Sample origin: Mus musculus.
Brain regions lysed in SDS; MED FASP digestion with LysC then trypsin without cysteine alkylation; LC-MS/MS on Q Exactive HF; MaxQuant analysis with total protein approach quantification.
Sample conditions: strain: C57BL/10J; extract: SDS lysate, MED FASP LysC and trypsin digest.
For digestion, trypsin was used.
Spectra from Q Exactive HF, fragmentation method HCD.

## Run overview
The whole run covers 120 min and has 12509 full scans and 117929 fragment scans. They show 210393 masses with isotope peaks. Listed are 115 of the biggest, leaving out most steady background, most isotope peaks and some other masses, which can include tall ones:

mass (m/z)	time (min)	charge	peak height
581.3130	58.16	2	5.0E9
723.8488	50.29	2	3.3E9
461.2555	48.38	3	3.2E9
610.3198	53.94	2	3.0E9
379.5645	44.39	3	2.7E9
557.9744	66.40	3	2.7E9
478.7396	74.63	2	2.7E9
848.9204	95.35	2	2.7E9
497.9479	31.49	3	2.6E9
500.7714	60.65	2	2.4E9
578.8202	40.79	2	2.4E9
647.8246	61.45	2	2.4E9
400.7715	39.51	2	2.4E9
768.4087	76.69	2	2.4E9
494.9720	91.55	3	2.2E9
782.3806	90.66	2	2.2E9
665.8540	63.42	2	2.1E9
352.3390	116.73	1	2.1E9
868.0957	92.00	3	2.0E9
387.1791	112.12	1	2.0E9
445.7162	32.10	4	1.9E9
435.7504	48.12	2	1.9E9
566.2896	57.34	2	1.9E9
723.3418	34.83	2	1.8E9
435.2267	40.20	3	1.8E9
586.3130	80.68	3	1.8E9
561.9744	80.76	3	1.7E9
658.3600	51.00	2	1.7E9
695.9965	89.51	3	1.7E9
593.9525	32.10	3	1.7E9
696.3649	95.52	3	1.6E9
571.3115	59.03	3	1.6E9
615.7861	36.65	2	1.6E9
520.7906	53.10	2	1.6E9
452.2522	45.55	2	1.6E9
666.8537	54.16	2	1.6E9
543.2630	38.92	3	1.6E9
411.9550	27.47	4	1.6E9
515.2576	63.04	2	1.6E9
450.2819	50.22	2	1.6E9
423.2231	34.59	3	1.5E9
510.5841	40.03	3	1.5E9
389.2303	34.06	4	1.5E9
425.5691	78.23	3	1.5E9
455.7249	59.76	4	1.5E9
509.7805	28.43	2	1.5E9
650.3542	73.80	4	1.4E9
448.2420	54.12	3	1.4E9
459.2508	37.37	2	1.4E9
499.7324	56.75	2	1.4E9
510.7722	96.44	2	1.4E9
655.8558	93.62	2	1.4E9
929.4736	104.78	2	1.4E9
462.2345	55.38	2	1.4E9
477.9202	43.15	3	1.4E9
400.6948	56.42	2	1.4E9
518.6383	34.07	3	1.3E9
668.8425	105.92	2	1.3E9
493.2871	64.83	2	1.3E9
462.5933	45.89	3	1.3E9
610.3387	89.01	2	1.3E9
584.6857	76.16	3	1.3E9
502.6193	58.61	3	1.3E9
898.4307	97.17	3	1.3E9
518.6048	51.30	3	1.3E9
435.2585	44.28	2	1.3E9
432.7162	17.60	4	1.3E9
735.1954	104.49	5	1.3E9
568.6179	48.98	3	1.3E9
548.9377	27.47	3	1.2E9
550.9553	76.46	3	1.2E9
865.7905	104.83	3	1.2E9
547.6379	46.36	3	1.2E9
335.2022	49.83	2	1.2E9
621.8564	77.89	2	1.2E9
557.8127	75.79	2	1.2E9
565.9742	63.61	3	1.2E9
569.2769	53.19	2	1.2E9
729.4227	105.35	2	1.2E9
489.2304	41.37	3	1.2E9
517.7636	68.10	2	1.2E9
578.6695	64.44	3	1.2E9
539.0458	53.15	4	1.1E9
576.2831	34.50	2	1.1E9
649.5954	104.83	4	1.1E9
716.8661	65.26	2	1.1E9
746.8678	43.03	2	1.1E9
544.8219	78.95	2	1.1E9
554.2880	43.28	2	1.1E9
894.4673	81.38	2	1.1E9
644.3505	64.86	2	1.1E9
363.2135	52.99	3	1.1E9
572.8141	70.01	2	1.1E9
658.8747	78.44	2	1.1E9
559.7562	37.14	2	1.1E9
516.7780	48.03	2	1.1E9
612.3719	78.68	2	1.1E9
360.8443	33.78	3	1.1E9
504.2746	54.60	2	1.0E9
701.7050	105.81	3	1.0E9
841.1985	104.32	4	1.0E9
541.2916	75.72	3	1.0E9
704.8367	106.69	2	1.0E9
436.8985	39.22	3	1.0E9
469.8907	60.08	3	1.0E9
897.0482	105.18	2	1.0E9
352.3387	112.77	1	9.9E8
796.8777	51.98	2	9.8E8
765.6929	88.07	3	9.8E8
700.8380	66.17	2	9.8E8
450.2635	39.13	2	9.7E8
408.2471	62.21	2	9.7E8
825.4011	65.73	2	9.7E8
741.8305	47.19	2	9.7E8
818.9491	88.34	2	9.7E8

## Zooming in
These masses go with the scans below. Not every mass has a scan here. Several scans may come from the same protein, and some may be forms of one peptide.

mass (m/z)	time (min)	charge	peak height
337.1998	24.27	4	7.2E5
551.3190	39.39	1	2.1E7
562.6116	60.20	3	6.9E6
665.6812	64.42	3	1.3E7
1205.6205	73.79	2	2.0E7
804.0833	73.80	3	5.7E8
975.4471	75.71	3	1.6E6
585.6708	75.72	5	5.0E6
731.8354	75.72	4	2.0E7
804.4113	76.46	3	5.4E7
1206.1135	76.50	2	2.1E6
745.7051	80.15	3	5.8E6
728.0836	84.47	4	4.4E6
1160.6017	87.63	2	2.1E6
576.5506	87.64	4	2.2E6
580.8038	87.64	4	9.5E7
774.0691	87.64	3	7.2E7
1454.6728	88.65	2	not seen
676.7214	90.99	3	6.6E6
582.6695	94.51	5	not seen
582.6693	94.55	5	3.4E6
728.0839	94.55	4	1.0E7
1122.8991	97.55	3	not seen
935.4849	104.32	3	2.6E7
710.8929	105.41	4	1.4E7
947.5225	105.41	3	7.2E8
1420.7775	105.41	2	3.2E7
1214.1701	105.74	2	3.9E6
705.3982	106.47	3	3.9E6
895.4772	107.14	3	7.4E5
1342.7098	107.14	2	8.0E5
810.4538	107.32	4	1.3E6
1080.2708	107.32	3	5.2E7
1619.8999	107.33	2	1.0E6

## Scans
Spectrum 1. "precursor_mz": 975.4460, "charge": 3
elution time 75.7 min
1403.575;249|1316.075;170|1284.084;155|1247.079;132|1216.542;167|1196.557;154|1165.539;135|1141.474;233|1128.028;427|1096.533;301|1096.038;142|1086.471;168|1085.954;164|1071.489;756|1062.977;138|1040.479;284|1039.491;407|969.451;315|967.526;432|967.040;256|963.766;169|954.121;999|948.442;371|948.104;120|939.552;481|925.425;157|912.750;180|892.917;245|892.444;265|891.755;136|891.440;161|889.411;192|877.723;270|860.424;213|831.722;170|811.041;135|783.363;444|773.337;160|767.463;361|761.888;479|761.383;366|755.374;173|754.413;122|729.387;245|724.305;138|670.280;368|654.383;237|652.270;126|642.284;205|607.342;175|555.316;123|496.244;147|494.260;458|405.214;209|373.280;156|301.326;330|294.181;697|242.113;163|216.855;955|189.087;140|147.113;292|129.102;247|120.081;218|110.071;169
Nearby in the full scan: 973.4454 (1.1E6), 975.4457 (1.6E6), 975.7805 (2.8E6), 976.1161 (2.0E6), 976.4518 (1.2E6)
Plausible peptides:
#1 STAGDTHLGGEDFDNRM(+15.99)VNHFIAEFK (90%)
Protein: Heat shock cognate 71 kDa protein (Hspa8, P63017)
Interpreted peaks: immonium H = 110.071, immonium F = 120.081, y1-H2O = 129.102, y1 = 147.113, b2 = 189.087, b3-H2O = 242.113, y2 = 294.181, y3-H2O = 405.214, y4 = 494.260, y5 = 607.342, a7 = 642.284, b7-H2O = 652.270, b7 = 670.280, y12-CH4SO^2+ = 729.387, y6 = 754.413, y12^2+ = 761.383, y12^2+ iso1 = 761.888, b8 = 783.363, y14^2+ = 892.444, y24^3+ = 912.750, prec-H2O^3+ = 969.451, y18-CH4SO^2+ = 1039.491, y18-NH3^2+ = 1062.977, y18^2+ = 1071.489, b20^2+ = 1085.954, y19^2+ = 1128.028, b12 = 1141.474, y20^2+ = 1196.557, y21^2+ = 1247.079, b24^2+ = 1316.075, b14 = 1403.575

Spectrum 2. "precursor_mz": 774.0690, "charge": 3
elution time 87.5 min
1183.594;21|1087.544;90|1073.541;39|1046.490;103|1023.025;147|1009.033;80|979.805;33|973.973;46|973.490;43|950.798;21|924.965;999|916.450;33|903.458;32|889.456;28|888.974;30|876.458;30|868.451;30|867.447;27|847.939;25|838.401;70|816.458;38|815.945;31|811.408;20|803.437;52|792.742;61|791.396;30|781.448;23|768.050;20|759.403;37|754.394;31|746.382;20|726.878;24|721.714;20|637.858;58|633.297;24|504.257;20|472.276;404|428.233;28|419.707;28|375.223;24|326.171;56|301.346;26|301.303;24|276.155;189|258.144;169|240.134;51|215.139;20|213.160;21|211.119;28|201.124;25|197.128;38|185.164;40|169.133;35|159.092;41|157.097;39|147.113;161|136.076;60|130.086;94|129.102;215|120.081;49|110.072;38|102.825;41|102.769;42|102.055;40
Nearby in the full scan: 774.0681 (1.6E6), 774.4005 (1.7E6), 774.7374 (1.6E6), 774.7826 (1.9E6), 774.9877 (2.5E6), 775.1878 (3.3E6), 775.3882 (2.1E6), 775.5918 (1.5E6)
Plausible peptides:
#1 ARFEELNADLFRGTLDPVEK (90%)
Protein: Heat shock cognate 71 kDa protein (Hspa8, P63017)
Interpreted peaks: immonium E = 102.055, immonium F = 120.081, y1-H2O = 129.102, y1-NH3 = 130.086, y1 = 147.113, internal-PV-CO = 169.133, internal-PV = 197.128, b2-NH3 = 211.119, internal-TL = 215.139, y2-H2O = 258.144, y2 = 276.155, internal-LDP = 326.171, y3 = 375.223, y4 = 472.276, b4 = 504.257, b5 = 633.297, y11^2+ = 637.858, b6 = 746.382, b15^2+ = 867.447, b16-NH3^2+ = 916.450, b16^2+ = 924.965, b17^2+ = 973.490, b18^2+ = 1023.025, b9 = 1046.490, b19^2+ = 1087.544

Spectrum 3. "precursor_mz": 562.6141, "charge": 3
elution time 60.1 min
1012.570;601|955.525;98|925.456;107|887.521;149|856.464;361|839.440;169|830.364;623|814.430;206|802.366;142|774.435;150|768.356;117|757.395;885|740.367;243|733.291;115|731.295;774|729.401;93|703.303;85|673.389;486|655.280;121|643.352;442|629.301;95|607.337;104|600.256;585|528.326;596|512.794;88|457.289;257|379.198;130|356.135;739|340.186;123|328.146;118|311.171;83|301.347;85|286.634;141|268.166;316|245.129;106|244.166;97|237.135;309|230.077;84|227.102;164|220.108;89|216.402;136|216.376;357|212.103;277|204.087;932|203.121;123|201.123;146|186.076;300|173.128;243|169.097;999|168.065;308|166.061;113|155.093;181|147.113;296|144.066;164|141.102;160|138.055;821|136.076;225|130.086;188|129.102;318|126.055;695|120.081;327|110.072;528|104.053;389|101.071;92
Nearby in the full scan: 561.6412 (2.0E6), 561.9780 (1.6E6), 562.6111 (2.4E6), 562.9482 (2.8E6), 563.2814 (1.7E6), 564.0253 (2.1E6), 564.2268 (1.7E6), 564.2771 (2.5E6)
Plausible peptides:
#1 HW(+31.99)PFMVVNDAGRPK (90%)
Protein: Heat shock cognate 71 kDa protein (Hspa8, P63017)
Interpreted peaks: immonium M = 104.053, immonium H = 110.072, immonium F = 120.081, y1-H2O = 129.102, y1-NH3 = 130.086, y1 = 147.113, internal-ND = 230.077, y2 = 244.166, internal-PF = 245.129, b2 = 356.135, y7^2+ = 379.198, y4 = 457.289, y5 = 528.326, b4 = 600.256, y6 = 643.352, a5 = 703.303, b5 = 731.295, y7-NH3 = 740.367, y7 = 757.395, a6 = 802.366, b6 = 830.364, y8-NH3 = 839.440, y8 = 856.464, y9 = 955.525

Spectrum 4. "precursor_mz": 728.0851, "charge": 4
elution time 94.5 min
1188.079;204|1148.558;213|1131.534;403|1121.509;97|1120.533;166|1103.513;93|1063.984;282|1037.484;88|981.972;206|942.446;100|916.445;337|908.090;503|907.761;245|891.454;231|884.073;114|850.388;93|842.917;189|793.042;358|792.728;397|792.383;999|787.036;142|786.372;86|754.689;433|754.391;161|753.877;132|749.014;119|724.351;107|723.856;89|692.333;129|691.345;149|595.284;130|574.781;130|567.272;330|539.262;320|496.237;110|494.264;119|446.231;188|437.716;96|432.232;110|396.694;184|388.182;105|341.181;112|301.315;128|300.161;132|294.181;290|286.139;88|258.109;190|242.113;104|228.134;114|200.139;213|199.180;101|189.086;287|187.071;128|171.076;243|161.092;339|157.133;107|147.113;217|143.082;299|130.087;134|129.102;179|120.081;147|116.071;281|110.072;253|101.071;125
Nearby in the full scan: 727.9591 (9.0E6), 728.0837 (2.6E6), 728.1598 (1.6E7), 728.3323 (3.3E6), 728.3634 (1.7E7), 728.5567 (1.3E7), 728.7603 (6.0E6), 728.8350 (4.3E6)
Compared with scan 1, the neutral mass is about 15.00 Da lighter. The peaks in common include that scan's b2, y1, y2 and y4. Shifted by that mass, divided by the ion's charge: that scan's y12^2+ to 753.877, y18^2+ to 1063.984, y19^2+ to 1120.533, y24^3+ to 907.761.
Plausible peptides:
#1 STAGDTHLGGEDFDNRMVN(+0.98)HFIAEFK (50%)
#2 STAGDTHLGGEDFDN(+0.98)RMVNHFIAEFK (35%)
These differ only in where the modification sits.
Protein: Heat shock cognate 71 kDa protein (Hspa8, P63017)
Interpreted peaks (best match): immonium H = 110.072, immonium F = 120.081, y1-H2O = 129.102, y1-NH3 = 130.087, y1 = 147.113, a2 = 161.092, b2-H2O = 171.076, b2 = 189.086, internal-LGG = 228.134, b3-H2O = 242.113, y2 = 294.181, y7^2+ = 446.231, y4 = 494.264, y12^2+ = 753.877, y20^3+ = 793.042, y23^3+ = 884.073, y24^3+ = 907.761, y24^3+ iso1 = 908.090, y15^2+ = 942.446, y18^2+ = 1063.984, y19^2+ = 1120.533

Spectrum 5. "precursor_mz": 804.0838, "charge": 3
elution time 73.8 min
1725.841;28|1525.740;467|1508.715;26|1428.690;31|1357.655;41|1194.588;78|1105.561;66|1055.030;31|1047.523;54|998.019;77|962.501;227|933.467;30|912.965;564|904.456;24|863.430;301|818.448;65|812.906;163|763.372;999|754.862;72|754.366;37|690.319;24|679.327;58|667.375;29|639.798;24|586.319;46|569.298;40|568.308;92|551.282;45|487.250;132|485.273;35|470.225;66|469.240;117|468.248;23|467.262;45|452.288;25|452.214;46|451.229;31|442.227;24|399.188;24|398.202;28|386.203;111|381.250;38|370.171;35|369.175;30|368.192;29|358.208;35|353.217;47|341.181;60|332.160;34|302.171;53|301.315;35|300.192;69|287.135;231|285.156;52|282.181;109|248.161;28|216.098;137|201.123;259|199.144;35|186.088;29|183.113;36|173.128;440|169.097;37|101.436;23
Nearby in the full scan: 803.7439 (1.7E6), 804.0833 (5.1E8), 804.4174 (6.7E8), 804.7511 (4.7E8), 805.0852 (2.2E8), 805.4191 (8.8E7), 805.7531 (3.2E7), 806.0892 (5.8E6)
Plausible peptides:
#1 TVTNAVVTVPAYFNDSQRQATK (99%)
Protein: Heat shock cognate 71 kDa protein (Hspa8, P63017)
Interpreted peaks: internal-PA = 169.097, a2 = 173.128, b2-H2O = 183.113, internal-NA = 186.088, internal-VV = 199.144, b2 = 201.123, internal-TN = 216.098, y2 = 248.161, internal-VVT-H2O = 282.181, internal-NAV = 285.156, internal-TNA = 287.135, internal-VVT = 300.192, b3 = 302.171, internal-PAY = 332.160, internal-VTNA = 386.203, b4-H2O = 398.202, b4-NH3 = 399.188, b5-H2O = 469.240, b5-NH3 = 470.225, b5 = 487.250, b6-H2O = 568.308, b6-NH3 = 569.298, b6 = 586.319, b7-H2O = 667.375, y11^2+ = 679.327, y13-H2O^2+ = 754.366, y13-NH3^2+ = 754.862, y13^2+ = 763.372, y14^2+ = 812.906, y7 = 818.448, y15^2+ = 863.430, y16-NH3^2+ = 904.456, y16^2+ = 912.965, y8 = 933.467, y17^2+ = 962.501, y18^2+ = 998.019, y9 = 1047.523, y19^2+ = 1055.030, y20^2+ = 1105.561, y10 = 1194.588, y11 = 1357.655, y12 = 1428.690, y13-NH3 = 1508.715, y13 = 1525.740, y15 = 1725.841

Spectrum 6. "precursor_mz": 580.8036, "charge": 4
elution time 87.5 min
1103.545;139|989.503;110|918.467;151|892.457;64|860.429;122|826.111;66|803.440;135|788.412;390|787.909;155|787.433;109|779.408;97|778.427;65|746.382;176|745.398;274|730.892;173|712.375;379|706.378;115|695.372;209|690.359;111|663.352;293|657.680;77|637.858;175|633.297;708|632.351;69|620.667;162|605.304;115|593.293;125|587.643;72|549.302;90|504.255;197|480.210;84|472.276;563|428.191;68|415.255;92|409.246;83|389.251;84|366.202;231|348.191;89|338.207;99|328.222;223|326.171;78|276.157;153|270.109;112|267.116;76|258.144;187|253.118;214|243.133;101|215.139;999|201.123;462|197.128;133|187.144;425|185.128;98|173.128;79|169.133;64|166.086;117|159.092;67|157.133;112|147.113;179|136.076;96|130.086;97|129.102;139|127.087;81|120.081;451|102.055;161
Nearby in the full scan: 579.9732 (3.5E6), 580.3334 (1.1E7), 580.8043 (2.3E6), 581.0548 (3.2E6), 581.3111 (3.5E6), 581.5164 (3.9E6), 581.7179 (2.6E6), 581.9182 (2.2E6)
The same neutral mass as scan 2, in a different charge state and at about the same time. Shared peaks include that scan's b4, b5, b6, y1, y2, y4 and y11^2+.
Plausible peptides:
#1 ARFEELNADLFRGTLDPVEK (90%)
Protein: Heat shock cognate 71 kDa protein (Hspa8, P63017)
Interpreted peaks: immonium E = 102.055, immonium F = 120.081, y1-H2O = 129.102, y1-NH3 = 130.086, y1 = 147.113, y2-H2O = 258.144, y2 = 276.157, internal-LDP = 326.171, y4 = 472.276, b4 = 504.255, a5 = 605.304, b5 = 633.297, y11^2+ = 637.858, y12^2+ = 695.372, y13^2+ = 730.892, b6 = 746.382, y14^2+ = 787.909, b7 = 860.429

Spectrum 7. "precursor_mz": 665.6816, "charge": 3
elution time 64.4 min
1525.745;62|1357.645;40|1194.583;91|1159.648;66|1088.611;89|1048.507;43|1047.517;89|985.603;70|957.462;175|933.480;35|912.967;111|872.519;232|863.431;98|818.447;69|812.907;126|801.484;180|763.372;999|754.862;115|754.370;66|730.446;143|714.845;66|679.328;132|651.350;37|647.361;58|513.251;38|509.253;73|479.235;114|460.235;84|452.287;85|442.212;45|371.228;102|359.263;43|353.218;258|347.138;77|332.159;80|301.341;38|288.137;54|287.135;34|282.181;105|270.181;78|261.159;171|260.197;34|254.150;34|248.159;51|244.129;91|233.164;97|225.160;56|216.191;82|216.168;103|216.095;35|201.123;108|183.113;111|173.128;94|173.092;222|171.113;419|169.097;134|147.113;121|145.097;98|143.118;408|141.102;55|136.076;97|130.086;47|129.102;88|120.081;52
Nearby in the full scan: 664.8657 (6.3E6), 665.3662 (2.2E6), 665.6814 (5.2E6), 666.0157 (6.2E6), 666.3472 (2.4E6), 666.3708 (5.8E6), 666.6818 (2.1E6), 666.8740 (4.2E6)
Compared with scan 5, the neutral mass is about 415.21 Da lighter. Recurring here: that scan's y10, y11, y11^2+, y13, y13^2+, y14^2+, y15^2+ and y16^2+. Moved by the same mass: scan 5's b6 to 171.113 (b2 here).
Plausible peptides:
#1 AVVTVPAYFNDSQRQATK (99%)
Protein: Heat shock cognate 71 kDa protein (Hspa8, P63017)
Interpreted peaks: immonium F = 120.081, y1-H2O = 129.102, y1-NH3 = 130.086, immonium Y = 136.076, internal-PA-CO = 141.102, a2 = 143.118, internal-AT-CO = 145.097, y1 = 147.113, internal-PA = 169.097, b2 = 171.113, internal-AT = 173.092, internal-VT-CO = 173.128, internal-VT-H2O = 183.113, internal-VT = 201.123, internal-SQ = 216.095, y2 = 248.159, b3 = 270.181, internal-PAY = 332.159, b4-H2O = 353.218, b4 = 371.228, b5-H2O = 452.287, y11^2+ = 679.328, y12^2+ = 714.845, y13-H2O^2+ = 754.370, y13-NH3^2+ = 754.862, y13^2+ = 763.372, y14^2+ = 812.907, y7 = 818.447, y15^2+ = 863.431, y16^2+ = 912.967, y8 = 933.480, y9 = 1047.517, y10 = 1194.583, y11 = 1357.645, y13 = 1525.745

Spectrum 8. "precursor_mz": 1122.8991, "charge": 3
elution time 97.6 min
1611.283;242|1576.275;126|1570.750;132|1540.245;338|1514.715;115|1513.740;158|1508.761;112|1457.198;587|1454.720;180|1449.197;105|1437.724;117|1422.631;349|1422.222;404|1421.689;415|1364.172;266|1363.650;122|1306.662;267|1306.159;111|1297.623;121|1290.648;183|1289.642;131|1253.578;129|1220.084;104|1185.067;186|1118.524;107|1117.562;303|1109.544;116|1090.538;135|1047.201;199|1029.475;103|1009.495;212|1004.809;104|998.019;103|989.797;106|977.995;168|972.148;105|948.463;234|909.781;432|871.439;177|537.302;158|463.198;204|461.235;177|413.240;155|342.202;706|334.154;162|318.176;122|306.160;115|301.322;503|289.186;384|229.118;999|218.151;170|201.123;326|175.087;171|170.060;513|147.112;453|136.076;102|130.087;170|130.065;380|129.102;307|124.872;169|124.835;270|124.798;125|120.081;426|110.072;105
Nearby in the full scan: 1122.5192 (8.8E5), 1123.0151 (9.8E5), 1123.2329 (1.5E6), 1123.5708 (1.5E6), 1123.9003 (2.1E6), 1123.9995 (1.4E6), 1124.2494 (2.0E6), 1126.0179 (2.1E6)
Plausible peptides: unknown

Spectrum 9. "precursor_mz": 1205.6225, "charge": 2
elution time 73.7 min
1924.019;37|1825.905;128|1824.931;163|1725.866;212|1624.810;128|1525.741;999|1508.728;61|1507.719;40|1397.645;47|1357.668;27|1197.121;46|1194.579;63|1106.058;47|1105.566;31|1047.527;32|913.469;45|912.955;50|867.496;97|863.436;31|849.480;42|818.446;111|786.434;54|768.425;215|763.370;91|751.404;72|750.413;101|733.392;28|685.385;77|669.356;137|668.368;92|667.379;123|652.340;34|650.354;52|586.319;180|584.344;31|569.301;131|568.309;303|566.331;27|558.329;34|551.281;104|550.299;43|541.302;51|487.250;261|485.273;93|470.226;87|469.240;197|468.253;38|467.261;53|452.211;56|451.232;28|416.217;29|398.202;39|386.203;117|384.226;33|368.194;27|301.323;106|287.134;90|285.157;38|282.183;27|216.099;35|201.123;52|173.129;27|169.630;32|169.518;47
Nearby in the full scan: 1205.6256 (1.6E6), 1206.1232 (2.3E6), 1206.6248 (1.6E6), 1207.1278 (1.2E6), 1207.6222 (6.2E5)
Same neutral mass as scan 5, at another charge and at about the same time. Recurring here: that scan's y10, y11, y13, y13^2+, y15, y15^2+, y16^2+ and y20^2+.
Plausible peptides:
#1 TVTNAVVTVPAYFNDSQRQATK (99%)
Protein: Heat shock cognate 71 kDa protein (Hspa8, P63017)
Interpreted peaks: a2 = 173.129, b2 = 201.123, internal-TN = 216.099, internal-NAV = 285.157, internal-TNA = 287.134, internal-NAVV = 384.226, internal-VTNA = 386.203, b4-H2O = 398.202, b4 = 416.217, b5-H2O = 469.240, b5-NH3 = 470.226, b5 = 487.250, a6 = 558.329, b6-H2O = 568.309, b6-NH3 = 569.301, b6 = 586.319, b7-H2O = 667.379, b7-NH3 = 668.368, b7 = 685.385, y13^2+ = 763.370, b8-H2O = 768.425, b8 = 786.434, y7 = 818.446, y15^2+ = 863.436, b9-H2O = 867.496, y16^2+ = 912.955, y9 = 1047.527, y20^2+ = 1105.566, y20^2+ iso1 = 1106.058, y10 = 1194.579, prec-NH3^2+ = 1197.121, y11 = 1357.668, y13-H2O = 1507.719, y13-NH3 = 1508.728, y13 = 1525.741, y14 = 1624.810, y15 = 1725.866, y16 = 1824.931, y17 = 1924.019

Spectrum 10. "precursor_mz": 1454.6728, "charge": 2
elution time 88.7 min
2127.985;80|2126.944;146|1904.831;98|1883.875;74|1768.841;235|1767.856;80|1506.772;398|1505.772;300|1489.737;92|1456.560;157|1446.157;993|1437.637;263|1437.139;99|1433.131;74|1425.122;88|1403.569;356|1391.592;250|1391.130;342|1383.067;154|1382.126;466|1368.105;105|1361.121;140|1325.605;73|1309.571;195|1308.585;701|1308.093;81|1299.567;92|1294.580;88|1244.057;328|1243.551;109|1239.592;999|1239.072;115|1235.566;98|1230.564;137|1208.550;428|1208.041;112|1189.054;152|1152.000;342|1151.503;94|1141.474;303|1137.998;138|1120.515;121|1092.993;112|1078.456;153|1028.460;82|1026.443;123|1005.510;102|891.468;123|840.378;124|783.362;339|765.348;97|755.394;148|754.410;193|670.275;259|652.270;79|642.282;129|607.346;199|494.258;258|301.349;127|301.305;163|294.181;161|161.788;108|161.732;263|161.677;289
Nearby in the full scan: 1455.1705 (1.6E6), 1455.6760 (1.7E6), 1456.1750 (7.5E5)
Against scan 1, this peptide measures about 15.99 Da lighter. The peaks in common include that scan's b7, b8, b12, b14, y2, y4, y5 and y6. Shifted by that mass, divided by the ion's charge: scan 1's b24^2+ to 1308.093, y21^2+ to 1239.072.
Plausible peptides:
#1 STAGDTHLGGEDFDNRMVNHFIAEFK (99%)
Protein: Heat shock cognate 71 kDa protein (Hspa8, P63017)
Interpreted peaks: y2 = 294.181, y4 = 494.258, y5 = 607.346, a7 = 642.282, b7-H2O = 652.270, b7 = 670.275, y6 = 754.410, b8-H2O = 765.348, b8 = 783.362, b9 = 840.378, y7 = 891.468, y8 = 1005.510, b11 = 1026.443, b12 = 1141.474, b21^2+ = 1151.503, b22^2+ = 1208.041, y21-NH3^2+ = 1230.564, y21^2+ = 1239.072, b23^2+ = 1243.551, b24-NH3^2+ = 1299.567, b24^2+ = 1308.093, b14 = 1403.569, prec-NH3^2+ = 1446.157, y12 = 1505.772, y12 iso1 = 1506.772, y14 = 1767.856

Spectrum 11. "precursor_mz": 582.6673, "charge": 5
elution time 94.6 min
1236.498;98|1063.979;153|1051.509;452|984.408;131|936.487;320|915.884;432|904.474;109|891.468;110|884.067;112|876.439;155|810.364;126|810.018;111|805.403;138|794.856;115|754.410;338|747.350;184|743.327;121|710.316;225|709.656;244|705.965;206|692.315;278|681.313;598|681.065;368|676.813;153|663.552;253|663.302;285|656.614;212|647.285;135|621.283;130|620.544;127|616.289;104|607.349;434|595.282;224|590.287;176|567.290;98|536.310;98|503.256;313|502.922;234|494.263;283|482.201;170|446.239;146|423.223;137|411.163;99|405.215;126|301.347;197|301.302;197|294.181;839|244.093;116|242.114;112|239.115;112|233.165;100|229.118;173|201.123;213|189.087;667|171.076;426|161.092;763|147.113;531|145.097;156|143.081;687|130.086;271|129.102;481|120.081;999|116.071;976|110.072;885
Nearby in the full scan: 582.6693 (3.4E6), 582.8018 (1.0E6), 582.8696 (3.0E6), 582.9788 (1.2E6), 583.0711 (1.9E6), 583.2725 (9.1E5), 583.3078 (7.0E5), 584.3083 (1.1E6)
Relative to scan 10, this peptide measures about 0.97 Da heavier. Recurring here: that scan's y2, y4, y5, y6 and y7.
Plausible peptides:
#1 STAGDTHLGGEDFDN(+0.98)RMVNHFIAEFK (50%)
#2 STAGDTHLGGEDFDNRMVN(+0.98)HFIAEFK (35%)
These differ only in where the modification sits.
Protein: Heat shock cognate 71 kDa protein (Hspa8, P63017)
Interpreted peaks (best match): immonium H = 110.072, immonium F = 120.081, y1-H2O = 129.102, y1-NH3 = 130.086, y1 = 147.113, a2 = 161.092, b2-H2O = 171.076, b2 = 189.087, internal-TH = 239.115, b3-H2O = 242.114, internal-AGD = 244.093, y2 = 294.181, y3-H2O = 405.215, internal-GDTH = 411.163, y3 = 423.223, y7^2+ = 446.239, y4 = 494.263, y12^3+ = 502.922, y8^2+ = 503.256, y14^3+ = 590.287, y5 = 607.349, y18^3+ = 709.656, y19^3+ = 747.350, y6 = 754.410, y23^3+ = 884.067, y7 = 891.468, y18^2+ = 1063.979

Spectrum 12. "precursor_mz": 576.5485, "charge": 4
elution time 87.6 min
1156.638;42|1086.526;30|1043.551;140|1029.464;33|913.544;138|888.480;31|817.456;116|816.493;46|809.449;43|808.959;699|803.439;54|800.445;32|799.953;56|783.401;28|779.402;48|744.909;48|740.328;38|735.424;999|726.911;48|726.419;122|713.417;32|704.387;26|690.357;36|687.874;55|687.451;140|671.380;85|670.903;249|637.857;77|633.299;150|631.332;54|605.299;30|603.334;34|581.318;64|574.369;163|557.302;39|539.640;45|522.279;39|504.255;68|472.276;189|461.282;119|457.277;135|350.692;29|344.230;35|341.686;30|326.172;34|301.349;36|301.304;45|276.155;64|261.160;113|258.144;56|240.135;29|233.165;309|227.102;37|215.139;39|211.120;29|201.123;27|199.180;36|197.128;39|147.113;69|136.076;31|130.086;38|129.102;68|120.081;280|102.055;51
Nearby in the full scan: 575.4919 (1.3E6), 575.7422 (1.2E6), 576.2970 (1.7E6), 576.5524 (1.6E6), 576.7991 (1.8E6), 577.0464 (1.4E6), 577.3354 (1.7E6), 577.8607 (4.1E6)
Plausible peptides:
#1 ARFEELN(-17.03)ADLFRGTLDPVEK (40%)
Protein: Heat shock cognate 71 kDa protein (Hspa8, P63017), if the peptide is right
Interpreted peaks: immonium E = 102.055, immonium F = 120.081, y1-H2O = 129.102, y1-NH3 = 130.086, y1 = 147.113, b2-NH3 = 211.120, y2-H2O = 258.144, y2 = 276.155, y4 = 472.276, b4 = 504.255, y10^2+ = 581.318, b5 = 633.299, y11^2+ = 637.857, y14^2+ = 779.402, b9 = 1029.464

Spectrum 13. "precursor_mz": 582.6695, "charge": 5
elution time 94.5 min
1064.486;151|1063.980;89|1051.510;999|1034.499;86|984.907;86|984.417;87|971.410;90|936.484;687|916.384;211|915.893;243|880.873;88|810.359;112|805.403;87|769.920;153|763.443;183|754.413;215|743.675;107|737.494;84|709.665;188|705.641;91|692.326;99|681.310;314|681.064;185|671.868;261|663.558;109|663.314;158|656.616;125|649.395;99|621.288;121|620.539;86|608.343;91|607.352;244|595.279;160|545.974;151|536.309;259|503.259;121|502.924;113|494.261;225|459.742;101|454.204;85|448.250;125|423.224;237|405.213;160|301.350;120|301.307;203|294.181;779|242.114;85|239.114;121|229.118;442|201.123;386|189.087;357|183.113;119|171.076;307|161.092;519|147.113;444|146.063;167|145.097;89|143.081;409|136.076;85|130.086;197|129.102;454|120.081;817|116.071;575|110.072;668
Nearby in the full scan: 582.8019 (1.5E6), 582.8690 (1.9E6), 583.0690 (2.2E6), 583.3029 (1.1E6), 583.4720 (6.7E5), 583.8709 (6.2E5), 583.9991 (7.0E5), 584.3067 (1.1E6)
Against scan 10, the neutral mass is about 0.98 Da heavier. Shared peaks include that scan's y2, y4 and y6.
Plausible peptides:
#1 STAGDTHLGGEDFDN(+0.98)RMVNHFIAEFK (60%)
#2 STAGDTHLGGEDFDNRMVN(+0.98)HFIAEFK (10%)
These differ only in where the modification sits.
Protein: Heat shock cognate 71 kDa protein (Hspa8, P63017), if the peptide is right
Interpreted peaks (best match): immonium H = 110.072, immonium F = 120.081, y1-H2O = 129.102, y1-NH3 = 130.086, y1 = 147.113, a2 = 161.092, b2-H2O = 171.076, b2 = 189.087, b3-H2O = 242.114, y2 = 294.181, y3-H2O = 405.213, y3 = 423.224, y4 = 494.261, y12^3+ = 502.924, y8^2+ = 503.259, y18^3+ = 709.665, y6 = 754.413, y18^2+ = 1063.980, y18^2+ iso1 = 1064.486

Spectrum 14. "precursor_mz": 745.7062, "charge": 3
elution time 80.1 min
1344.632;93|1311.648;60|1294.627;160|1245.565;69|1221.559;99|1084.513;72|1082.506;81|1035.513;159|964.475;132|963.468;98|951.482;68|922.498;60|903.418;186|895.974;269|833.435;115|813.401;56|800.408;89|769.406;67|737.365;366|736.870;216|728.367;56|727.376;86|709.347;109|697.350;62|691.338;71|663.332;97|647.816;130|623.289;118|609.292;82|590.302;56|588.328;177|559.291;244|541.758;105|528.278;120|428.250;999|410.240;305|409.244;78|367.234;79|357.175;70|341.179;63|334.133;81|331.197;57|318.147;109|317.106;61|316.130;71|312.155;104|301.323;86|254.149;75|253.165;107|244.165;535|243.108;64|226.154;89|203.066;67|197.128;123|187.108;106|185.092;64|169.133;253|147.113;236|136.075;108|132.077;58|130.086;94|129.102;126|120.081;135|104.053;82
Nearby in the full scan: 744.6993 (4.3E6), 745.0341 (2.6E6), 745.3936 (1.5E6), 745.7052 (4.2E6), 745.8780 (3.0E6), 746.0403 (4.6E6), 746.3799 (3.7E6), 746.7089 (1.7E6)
Plausible peptides:
#1 SDNQPGVLIQVYEGERAMTK (85%)
Protein: Heat shock cognate 71 kDa protein (Hspa8, P63017)
Interpreted peaks: immonium M = 104.053, y1-H2O = 129.102, y1-NH3 = 130.086, immonium Y = 136.075, y1 = 147.113, b2 = 203.066, internal-PGV = 254.149, b3 = 317.106, internal-PGVL = 367.234, y5-H2O = 588.328, y11-NH3^2+ = 647.816, y13^2+ = 769.406, y16^2+ = 895.974, y8-H2O = 903.418, y17-NH3^2+ = 951.482, b10-NH3 = 1035.513, y9 = 1084.513, y11-NH3 = 1294.627, y11 = 1311.648

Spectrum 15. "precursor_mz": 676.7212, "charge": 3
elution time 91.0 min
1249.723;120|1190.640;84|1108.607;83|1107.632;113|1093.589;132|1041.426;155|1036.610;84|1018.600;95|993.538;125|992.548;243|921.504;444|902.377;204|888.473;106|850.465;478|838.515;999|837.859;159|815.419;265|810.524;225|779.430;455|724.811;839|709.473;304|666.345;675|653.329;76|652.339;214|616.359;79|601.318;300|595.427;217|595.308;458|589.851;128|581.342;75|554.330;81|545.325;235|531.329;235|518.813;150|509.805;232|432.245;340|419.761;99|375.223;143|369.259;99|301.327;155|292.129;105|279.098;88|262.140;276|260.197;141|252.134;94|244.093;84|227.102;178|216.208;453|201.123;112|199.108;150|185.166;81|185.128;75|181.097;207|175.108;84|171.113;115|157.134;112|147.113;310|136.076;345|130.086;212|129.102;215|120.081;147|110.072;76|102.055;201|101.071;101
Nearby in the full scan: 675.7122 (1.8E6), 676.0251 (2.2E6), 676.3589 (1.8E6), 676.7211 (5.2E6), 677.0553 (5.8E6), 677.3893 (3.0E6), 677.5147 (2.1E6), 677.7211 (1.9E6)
Plausible peptides:
#1 VLRIINEPTAAAIAYGLDK (99%)
Protein: Heat shock cognate 71 kDa protein (Hspa8, P63017) (or a close relative)
Interpreted peaks: immonium E = 102.055, y1-H2O = 129.102, y1-NH3 = 130.086, immonium Y = 136.076, y1 = 147.113, internal-AI-CO = 157.134, internal-GL = 171.113, internal-PT-H2O = 181.097, internal-AI = 185.128, a2 = 185.166, internal-PT = 199.108, internal-EP = 227.102, internal-NE = 244.093, y2 = 262.140, internal-AYG = 292.129, b3 = 369.259, y3 = 375.223, b7^2+ = 419.761, y4 = 432.245, b9-H2O^2+ = 509.805, b9^2+ = 518.813, b10-H2O^2+ = 545.325, b10^2+ = 554.330, b11^2+ = 589.851, y5 = 595.308, b5 = 595.427, b12-H2O^2+ = 616.359, y6 = 666.345, b6 = 709.473, y7 = 779.430, a7 = 810.524, b7 = 838.515, y8 = 850.465, y9 = 921.504, y10 = 992.548, b9-H2O = 1018.600, b9 = 1036.610, y11 = 1093.589, y12 = 1190.640, b12 = 1249.723

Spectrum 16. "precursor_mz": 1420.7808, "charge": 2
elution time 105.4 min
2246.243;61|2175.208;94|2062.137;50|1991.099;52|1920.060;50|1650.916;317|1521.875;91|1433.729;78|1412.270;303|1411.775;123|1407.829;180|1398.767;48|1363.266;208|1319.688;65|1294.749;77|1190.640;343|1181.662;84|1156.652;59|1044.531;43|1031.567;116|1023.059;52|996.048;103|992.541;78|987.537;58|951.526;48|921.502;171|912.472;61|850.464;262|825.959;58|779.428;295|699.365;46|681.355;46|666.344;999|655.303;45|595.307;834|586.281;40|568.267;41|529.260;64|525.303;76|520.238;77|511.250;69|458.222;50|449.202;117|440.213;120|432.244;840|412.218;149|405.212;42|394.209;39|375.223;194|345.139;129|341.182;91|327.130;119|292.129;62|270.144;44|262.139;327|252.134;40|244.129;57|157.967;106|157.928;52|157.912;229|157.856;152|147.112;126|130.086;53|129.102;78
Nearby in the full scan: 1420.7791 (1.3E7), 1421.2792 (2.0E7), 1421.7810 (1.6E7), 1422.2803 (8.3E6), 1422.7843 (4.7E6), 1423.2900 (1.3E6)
Relative to scan 15, this peptide measures about 812.41 Da heavier. The peaks in common include that scan's y4, y5, y6, y7, y8, y9, y10 and y12. Shifted by that mass, divided by the ion's charge: that scan's b3 to 1181.662 (b12 here), b5 to 1407.829 (b14 here), b6 to 1521.875 (b15 here), b7 to 1650.916 (b16 here), b7^2+ to 825.959 (b16^2+ here).
Plausible peptides:
#1 DAGTIAGLNVLRIINEPTAAAIAYGLDK (99%)
Protein: Heat shock cognate 71 kDa protein (Hspa8, P63017)
Interpreted peaks: y1-H2O = 129.102, y1-NH3 = 130.086, y1 = 147.112, y2-H2O = 244.129, internal-PTA-H2O = 252.134, y2 = 262.139, internal-PTA = 270.144, internal-AYG = 292.129, b4-H2O = 327.130, internal-PTAA = 341.182, b4 = 345.139, y3 = 375.223, internal-IAYG = 405.212, internal-PTAAA = 412.218, y4 = 432.244, b5-H2O = 440.213, internal-YGLD = 449.202, b5 = 458.222, b6-H2O = 511.250, internal-PTAAAI = 525.303, b6 = 529.260, b7-H2O = 568.267, b7 = 586.281, y5 = 595.307, y6 = 666.344, b8-H2O = 681.355, b8 = 699.365, y7 = 779.428, b16^2+ = 825.959, y8 = 850.464, b10 = 912.472, y9 = 921.502, b19-H2O^2+ = 951.526, b20-NH3^2+ = 987.537, y10 = 992.541, b20^2+ = 996.048, b21-NH3^2+ = 1023.059, b21^2+ = 1031.567, y22^2+ = 1156.652, b12 = 1181.662, y12 = 1190.640, b13 = 1294.749, y13 = 1319.688, y27^2+ = 1363.266, b14 = 1407.829, prec-H2O^2+ = 1411.775, prec-NH3^2+ = 1412.270, y14 = 1433.729, b15 = 1521.875, b16 = 1650.916, b19 = 1920.060, b20 = 1991.099, b21 = 2062.137, b22 = 2175.208, b23 = 2246.243

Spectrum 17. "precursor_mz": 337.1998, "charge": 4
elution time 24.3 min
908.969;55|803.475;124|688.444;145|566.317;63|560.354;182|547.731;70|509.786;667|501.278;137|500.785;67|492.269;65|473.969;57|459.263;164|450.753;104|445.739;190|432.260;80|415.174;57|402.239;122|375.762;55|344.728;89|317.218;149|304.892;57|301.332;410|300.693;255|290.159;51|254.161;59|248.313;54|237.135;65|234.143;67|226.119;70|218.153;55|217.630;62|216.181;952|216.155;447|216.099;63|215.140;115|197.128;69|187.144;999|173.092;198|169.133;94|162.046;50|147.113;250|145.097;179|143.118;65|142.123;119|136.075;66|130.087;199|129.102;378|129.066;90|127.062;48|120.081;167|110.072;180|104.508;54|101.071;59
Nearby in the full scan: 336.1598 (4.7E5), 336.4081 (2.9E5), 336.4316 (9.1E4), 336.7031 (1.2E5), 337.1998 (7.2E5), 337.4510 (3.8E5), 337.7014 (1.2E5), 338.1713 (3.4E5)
Plausible peptides:
#1 ITITNDKGRLSK (99%)
Protein: Heat shock cognate 71 kDa protein (Hspa8, P63017) (or a close relative)
Interpreted peaks: y1-H2O = 129.102, y1-NH3 = 130.087, y1 = 147.113, a2 = 187.144, b2-H2O = 197.128, b2 = 215.140, internal-TN = 216.099, y2 = 234.143, y6^2+ = 344.728, y7^2+ = 402.239, y8-NH3^2+ = 450.753, y8^2+ = 459.263, y9-H2O^2+ = 500.785, y9-NH3^2+ = 501.278, y9^2+ = 509.786, y5 = 560.354, y6 = 688.444, y7 = 803.475

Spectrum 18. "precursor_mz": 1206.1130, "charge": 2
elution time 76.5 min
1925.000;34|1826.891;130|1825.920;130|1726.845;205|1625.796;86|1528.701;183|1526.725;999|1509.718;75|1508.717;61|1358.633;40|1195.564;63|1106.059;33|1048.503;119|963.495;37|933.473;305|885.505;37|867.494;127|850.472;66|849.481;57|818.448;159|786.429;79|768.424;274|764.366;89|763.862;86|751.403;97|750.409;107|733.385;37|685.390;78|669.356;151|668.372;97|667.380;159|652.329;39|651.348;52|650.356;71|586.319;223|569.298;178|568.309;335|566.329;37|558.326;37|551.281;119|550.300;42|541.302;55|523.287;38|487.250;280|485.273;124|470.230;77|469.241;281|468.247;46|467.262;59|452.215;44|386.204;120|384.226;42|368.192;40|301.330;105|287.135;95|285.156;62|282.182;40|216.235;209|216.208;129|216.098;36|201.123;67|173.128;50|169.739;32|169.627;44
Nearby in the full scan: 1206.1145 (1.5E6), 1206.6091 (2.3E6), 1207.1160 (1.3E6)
Against scan 9, the neutral mass is about 0.98 Da heavier. Recurring here: that scan's b2, b5, b6, b7, b8 and y7. Moved by the same mass, divided by the ion's charge: that scan's y9 to 1048.503, y10 to 1195.564, y11 to 1358.633, y13 to 1526.725, y13^2+ to 763.862.
Plausible peptides:
#1 TVTNAVVTVPAYFN(+0.98)DSQRQATK (99%)
Protein: Heat shock cognate 71 kDa protein (Hspa8, P63017)
Interpreted peaks: a2 = 173.128, b2 = 201.123, internal-TN = 216.098, internal-NAV = 285.156, internal-TNA = 287.135, internal-NAVV = 384.226, internal-VTNA = 386.204, b5-H2O = 469.241, b5-NH3 = 470.230, b5 = 487.250, a6 = 558.326, b6-H2O = 568.309, b6-NH3 = 569.298, b6 = 586.319, b7-H2O = 667.380, b7-NH3 = 668.372, b7 = 685.390, y13^2+ = 763.862, y13^2+ iso1 = 764.366, b8-H2O = 768.424, b8 = 786.429, y7 = 818.448, b9-H2O = 867.494, b9 = 885.505, y8 = 933.473, y9 = 1048.503, y20^2+ = 1106.059, y10 = 1195.564, y11 = 1358.633, y13-H2O = 1508.717, y13-NH3 = 1509.718, y13 = 1526.725, y14 = 1625.796, y15 = 1726.845, y16 = 1825.920, y17 = 1925.000

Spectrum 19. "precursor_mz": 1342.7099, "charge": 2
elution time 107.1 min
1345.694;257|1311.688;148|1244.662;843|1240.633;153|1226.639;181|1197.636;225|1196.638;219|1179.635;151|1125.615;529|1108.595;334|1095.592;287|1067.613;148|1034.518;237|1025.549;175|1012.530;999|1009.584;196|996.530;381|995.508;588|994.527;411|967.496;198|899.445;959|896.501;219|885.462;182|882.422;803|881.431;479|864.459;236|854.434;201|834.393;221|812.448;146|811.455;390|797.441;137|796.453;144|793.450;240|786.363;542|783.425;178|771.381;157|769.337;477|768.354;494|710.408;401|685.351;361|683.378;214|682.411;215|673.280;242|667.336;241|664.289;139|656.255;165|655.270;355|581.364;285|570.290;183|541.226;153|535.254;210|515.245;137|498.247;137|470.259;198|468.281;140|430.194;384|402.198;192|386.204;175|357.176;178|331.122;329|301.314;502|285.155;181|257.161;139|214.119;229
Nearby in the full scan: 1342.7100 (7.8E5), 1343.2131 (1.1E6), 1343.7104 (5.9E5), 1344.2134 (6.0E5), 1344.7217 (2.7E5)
Plausible peptides:
#1 SENVQDLLLLDVTPLSLGIETAGGVM (99%)
Protein: Heat shock cognate 71 kDa protein (Hspa8, P63017) (or a close relative)
Interpreted peaks: internal-NV = 214.119, internal-AGGV = 285.155, b3 = 331.122, internal-QDL = 357.176, a4 = 402.198, b4 = 430.194, internal-PLSLG = 468.281, internal-QDLL = 470.259, y6 = 535.254, b5-NH3 = 541.226, internal-PLSLGI = 581.364, b6-H2O = 655.270, b6-NH3 = 656.255, y7 = 664.289, b6 = 673.280, b7-H2O = 768.354, b7-NH3 = 769.337, b7 = 786.363, y9 = 834.393, b8-H2O = 881.431, b8-NH3 = 882.422, b8 = 899.445, b9-H2O = 994.527, b9-NH3 = 995.508, b9 = 1012.530, y11 = 1034.518, b10-NH3 = 1108.595, b10 = 1125.615, y13-H2O = 1226.639, b11 = 1240.633, y13 = 1244.662, y14 = 1345.694

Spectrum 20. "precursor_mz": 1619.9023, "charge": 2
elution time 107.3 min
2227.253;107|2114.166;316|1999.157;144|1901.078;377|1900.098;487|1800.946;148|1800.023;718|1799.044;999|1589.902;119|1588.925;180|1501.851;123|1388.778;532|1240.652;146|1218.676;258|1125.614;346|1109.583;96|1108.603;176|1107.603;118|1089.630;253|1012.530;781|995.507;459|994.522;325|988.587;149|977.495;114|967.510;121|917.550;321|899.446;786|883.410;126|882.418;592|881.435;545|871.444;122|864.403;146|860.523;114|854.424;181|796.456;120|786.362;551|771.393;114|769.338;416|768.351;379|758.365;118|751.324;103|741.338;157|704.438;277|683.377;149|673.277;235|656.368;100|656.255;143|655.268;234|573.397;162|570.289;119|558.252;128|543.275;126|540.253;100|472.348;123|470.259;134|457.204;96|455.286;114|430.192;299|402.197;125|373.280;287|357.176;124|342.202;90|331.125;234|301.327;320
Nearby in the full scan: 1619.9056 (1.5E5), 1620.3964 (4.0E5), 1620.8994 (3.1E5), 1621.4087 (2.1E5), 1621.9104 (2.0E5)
Relative to scan 19, the neutral mass is about 554.38 Da heavier. Recurring here: scan 19's b3, b4, b6, b7, b8, b9, b10 and b11. Shifted by that mass: scan 19's y6 to 1089.630 (y11 here), y7 to 1218.676 (y12 here), y9 to 1388.778 (y14 here), y13 to 1799.044 (y18 here), y14 to 1900.098 (y19 here).
Plausible peptides:
#1 SENVQDLLLLDVTPLSLGIETAGGVMTVLIK (99%)
Protein: Heat shock cognate 71 kDa protein (Hspa8, P63017)
Interpreted peaks: b3 = 331.125, internal-DLL = 342.202, internal-QDL = 357.176, y3 = 373.280, a4 = 402.197, b4 = 430.192, internal-DLLL = 455.286, internal-NVQD = 457.204, internal-QDLL = 470.259, y4 = 472.348, b5 = 558.252, y5 = 573.397, b6-H2O = 655.268, b6-NH3 = 656.255, b6 = 673.277, y6 = 704.438, a7 = 758.365, b7-H2O = 768.351, b7-NH3 = 769.338, b7 = 786.362, y8 = 860.523, b8-H2O = 881.435, b8-NH3 = 882.418, b8 = 899.446, y9 = 917.550, y10 = 988.587, b9-H2O = 994.522, b9-NH3 = 995.507, b9 = 1012.530, y11 = 1089.630, b10-H2O = 1107.603, b10-NH3 = 1108.603, b10 = 1125.614, y12 = 1218.676, b11 = 1240.652, y14 = 1388.778, y15 = 1501.851, y18 = 1799.044, y19 = 1900.098, y20 = 1999.157, y21 = 2114.166, y22 = 2227.253

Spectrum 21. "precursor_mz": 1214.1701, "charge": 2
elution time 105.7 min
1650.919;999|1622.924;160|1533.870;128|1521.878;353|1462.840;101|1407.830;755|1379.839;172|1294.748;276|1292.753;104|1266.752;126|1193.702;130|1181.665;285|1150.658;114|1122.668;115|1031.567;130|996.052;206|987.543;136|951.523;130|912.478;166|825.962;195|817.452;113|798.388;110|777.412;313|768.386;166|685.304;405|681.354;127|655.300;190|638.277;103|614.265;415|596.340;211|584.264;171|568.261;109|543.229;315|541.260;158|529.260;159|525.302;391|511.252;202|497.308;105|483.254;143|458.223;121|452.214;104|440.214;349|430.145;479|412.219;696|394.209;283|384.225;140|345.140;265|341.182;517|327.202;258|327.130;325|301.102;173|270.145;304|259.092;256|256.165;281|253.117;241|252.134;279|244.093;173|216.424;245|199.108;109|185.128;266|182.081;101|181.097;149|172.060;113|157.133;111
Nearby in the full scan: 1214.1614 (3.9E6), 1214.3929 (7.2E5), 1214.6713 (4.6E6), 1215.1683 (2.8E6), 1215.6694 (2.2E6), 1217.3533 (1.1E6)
Relative to scan 16, this peptide measures about 413.22 Da lighter. Shared peaks include scan 16's b12, b13, b14, b15, b16, b16^2+, b20^2+ and b21^2+. Shifted by that mass: scan 16's y5 to 182.081 (y1 here), y6 to 253.117 (y2 here), y12 to 777.412 (y8 here).
Plausible peptides:
#1 DAGTIAGLNVLRIINEPTAAAIAY (99%)
Protein: Heat shock cognate 71 kDa protein (Hspa8, P63017)
Interpreted peaks: internal-IA-CO = 157.133, internal-PT-H2O = 181.097, y1 = 182.081, internal-IA = 185.128, internal-PT = 199.108, b3 = 244.093, internal-PTA-H2O = 252.134, y2 = 253.117, internal-AAI = 256.165, internal-PTA = 270.145, b4-H2O = 327.130, internal-LNV = 327.202, internal-PTAA = 341.182, b4 = 345.140, internal-GLNV = 384.225, internal-PTAAA = 412.219, b5-H2O = 440.214, b5 = 458.223, b6-H2O = 511.252, internal-PTAAAI = 525.302, b6 = 529.260, b8-H2O = 681.354, y8 = 777.412, b16-NH3^2+ = 817.452, b16^2+ = 825.962, b10 = 912.478, b19-H2O^2+ = 951.523, b20-NH3^2+ = 987.543, b20^2+ = 996.052, b21^2+ = 1031.567, b12 = 1181.665, a13 = 1266.752, b13 = 1294.748, a14 = 1379.839, b14 = 1407.830, b15 = 1521.878, a16 = 1622.924, b16 = 1650.919

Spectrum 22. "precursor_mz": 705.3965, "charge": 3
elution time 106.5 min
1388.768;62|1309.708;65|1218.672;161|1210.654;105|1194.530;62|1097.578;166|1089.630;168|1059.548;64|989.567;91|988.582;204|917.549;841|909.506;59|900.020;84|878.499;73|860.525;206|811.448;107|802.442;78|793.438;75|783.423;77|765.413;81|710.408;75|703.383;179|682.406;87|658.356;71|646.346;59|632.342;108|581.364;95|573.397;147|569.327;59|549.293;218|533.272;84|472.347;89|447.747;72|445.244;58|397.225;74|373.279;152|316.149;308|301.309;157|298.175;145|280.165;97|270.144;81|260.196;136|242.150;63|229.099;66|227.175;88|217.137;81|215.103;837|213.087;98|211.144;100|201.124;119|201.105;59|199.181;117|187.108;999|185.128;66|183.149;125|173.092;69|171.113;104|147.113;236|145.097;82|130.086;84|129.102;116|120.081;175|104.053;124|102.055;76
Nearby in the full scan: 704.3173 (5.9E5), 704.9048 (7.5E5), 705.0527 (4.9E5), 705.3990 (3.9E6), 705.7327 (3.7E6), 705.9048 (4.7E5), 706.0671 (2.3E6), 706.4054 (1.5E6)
Against scan 20, the neutral mass is about 1124.62 Da lighter. Shared peaks include scan 20's y4, y5, y8, y9, y10, y11, y12 and y14.
Plausible peptides:
#1 DVTPLSLGIETAGGVMTVLIK (99%)
Protein: Heat shock cognate 71 kDa protein (Hspa8, P63017)
Interpreted peaks: immonium E = 102.055, immonium M = 104.053, y1-H2O = 129.102, y1-NH3 = 130.086, internal-TA-CO = 145.097, y1 = 147.113, internal-LG = 171.113, internal-TA = 173.092, internal-PL-CO = 183.149, a2 = 187.108, internal-LI-CO = 199.181, internal-VT = 201.124, internal-PL = 211.144, b2 = 215.103, internal-LI = 227.175, y2 = 260.196, internal-VTP-H2O = 280.165, internal-VTP = 298.175, b3 = 316.149, y3 = 373.279, internal-MTVL = 445.244, y4 = 472.347, y5 = 573.397, internal-PLSLGI = 581.364, b8-H2O = 765.413, b8 = 783.423, y8 = 860.525, b9-H2O = 878.499, y18^2+ = 900.020, y9 = 917.549, y10 = 988.582, y11 = 1089.630, y12 = 1218.672, y14 = 1388.768

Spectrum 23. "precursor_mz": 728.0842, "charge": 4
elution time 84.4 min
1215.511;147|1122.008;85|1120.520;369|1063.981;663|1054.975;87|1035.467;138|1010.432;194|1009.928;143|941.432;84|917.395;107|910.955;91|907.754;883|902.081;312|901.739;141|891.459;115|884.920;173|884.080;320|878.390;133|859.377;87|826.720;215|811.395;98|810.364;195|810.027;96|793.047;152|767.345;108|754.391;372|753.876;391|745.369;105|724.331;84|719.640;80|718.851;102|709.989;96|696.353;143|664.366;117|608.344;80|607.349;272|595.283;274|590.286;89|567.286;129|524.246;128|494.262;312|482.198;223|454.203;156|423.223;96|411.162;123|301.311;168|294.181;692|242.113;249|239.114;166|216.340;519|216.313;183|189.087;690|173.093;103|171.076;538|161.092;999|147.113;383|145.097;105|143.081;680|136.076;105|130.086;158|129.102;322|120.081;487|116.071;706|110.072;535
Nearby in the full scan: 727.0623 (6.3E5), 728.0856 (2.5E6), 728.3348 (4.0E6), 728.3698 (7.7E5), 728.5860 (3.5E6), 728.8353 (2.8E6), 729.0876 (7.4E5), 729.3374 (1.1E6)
Against scan 10, the neutral mass is about 0.98 Da heavier. Recurring here: scan 10's y2, y4, y5 and y7.
Plausible peptides:
#1 STAGDTHLGGEDFDN(+0.98)RMVNHFIAEFK (65%)
#2 STAGDTHLGGEDFDNRMVN(+0.98)HFIAEFK (30%)
These differ only in where the modification sits.
Protein: Heat shock cognate 71 kDa protein (Hspa8, P63017)
Interpreted peaks (best match): immonium H = 110.072, immonium F = 120.081, y1-H2O = 129.102, y1-NH3 = 130.086, internal-TA-CO = 145.097, y1 = 147.113, a2 = 161.092, b2-H2O = 171.076, internal-TA = 173.093, b2 = 189.087, internal-TH = 239.114, b3-H2O = 242.113, y2 = 294.181, internal-GDTH = 411.162, y3 = 423.223, y4 = 494.262, y14^3+ = 590.286, y5 = 607.349, y11^2+ = 696.353, y12-NH3^2+ = 745.369, y12^2+ = 753.876, y20^3+ = 793.047, y13^2+ = 811.395, y21^3+ = 826.720, y23^3+ = 884.080, y14^2+ = 884.920, y7 = 891.459, y24^3+ = 907.754, y25^3+ = 941.432, b19^2+ = 1009.928, b19^2+ iso1 = 1010.432, y17^2+ = 1035.467, y18-H2O^2+ = 1054.975, y18^2+ = 1063.981, y19^2+ = 1120.520

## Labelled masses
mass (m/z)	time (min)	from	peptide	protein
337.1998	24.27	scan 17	ITITNDKGRLSK	Hspa8 (or a close relative)
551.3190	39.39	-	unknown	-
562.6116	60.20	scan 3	HW(+31.99)PFMVVNDAGRPK	Hspa8
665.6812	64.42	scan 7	AVVTVPAYFNDSQRQATK	Hspa8
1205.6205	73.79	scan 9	TVTNAVVTVPAYFNDSQRQATK	Hspa8
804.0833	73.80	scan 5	TVTNAVVTVPAYFNDSQRQATK	Hspa8
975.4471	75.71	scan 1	STAGDTHLGGEDFDNRM(+15.99)VNHFIAEFK	Hspa8
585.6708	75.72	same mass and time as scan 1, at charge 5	STAGDTHLGGEDFDNRM(+15.99)VNHFIAEFK	Hspa8
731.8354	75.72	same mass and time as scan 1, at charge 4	STAGDTHLGGEDFDNRM(+15.99)VNHFIAEFK	Hspa8
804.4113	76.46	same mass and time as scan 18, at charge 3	TVTNAVVTVPAYFN(+0.98)DSQRQATK	Hspa8
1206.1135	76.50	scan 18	TVTNAVVTVPAYFN(+0.98)DSQRQATK	Hspa8
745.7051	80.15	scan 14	SDNQPGVLIQVYEGERAMTK	Hspa8
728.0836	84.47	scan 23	STAGDTHLGGEDFDN(+0.98)RMVNHFIAEFK (site uncertain)	Hspa8
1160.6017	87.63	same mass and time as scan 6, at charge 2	ARFEELNADLFRGTLDPVEK	Hspa8
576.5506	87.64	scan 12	ARFEELN(-17.03)ADLFRGTLDPVEK (only a guess)	Hspa8, if the peptide is right
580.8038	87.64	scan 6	ARFEELNADLFRGTLDPVEK	Hspa8
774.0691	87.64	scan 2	ARFEELNADLFRGTLDPVEK	Hspa8
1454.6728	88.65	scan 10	STAGDTHLGGEDFDNRMVNHFIAEFK	Hspa8
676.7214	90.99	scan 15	VLRIINEPTAAAIAYGLDK	Hspa8 (or a close relative)
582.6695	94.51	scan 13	STAGDTHLGGEDFDN(+0.98)RMVNHFIAEFK (uncertain)	Hspa8, if the peptide is right
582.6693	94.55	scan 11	STAGDTHLGGEDFDN(+0.98)RMVNHFIAEFK (site uncertain)	Hspa8
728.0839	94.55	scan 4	STAGDTHLGGEDFDNRMVN(+0.98)HFIAEFK (site uncertain)	Hspa8
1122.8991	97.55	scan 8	unknown	-
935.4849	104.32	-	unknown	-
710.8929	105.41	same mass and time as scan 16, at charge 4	DAGTIAGLNVLRIINEPTAAAIAYGLDK	Hspa8
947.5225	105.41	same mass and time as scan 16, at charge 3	DAGTIAGLNVLRIINEPTAAAIAYGLDK	Hspa8
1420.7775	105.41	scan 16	DAGTIAGLNVLRIINEPTAAAIAYGLDK	Hspa8
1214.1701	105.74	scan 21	DAGTIAGLNVLRIINEPTAAAIAY	Hspa8
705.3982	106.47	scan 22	DVTPLSLGIETAGGVMTVLIK	Hspa8
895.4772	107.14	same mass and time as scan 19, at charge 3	SENVQDLLLLDVTPLSLGIETAGGVM	Hspa8 (or a close relative)
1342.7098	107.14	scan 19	SENVQDLLLLDVTPLSLGIETAGGVM	Hspa8 (or a close relative)
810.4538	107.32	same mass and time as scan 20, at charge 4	SENVQDLLLLDVTPLSLGIETAGGVMTVLIK	Hspa8
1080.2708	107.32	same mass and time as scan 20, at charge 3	SENVQDLLLLDVTPLSLGIETAGGVMTVLIK	Hspa8
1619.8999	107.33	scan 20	SENVQDLLLLDVTPLSLGIETAGGVMTVLIK	Hspa8

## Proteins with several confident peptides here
- Scans 1, 2, 3, 4, 5, 6, 7, 9, 10, 11, 14, 15, 16, 17, 18, 19, 20, 21, 22 and 23: 13 peptides of Heat shock cognate 71 kDa protein (Hspa8, P63017). These scans cover residues 89-102, 138-187, 221-246, 300-319, 385-415, 432-451 and 501-512 of its 646 residues. 3 of the peptides could also come from a close relative. Scans 12 and 13 may belong here too.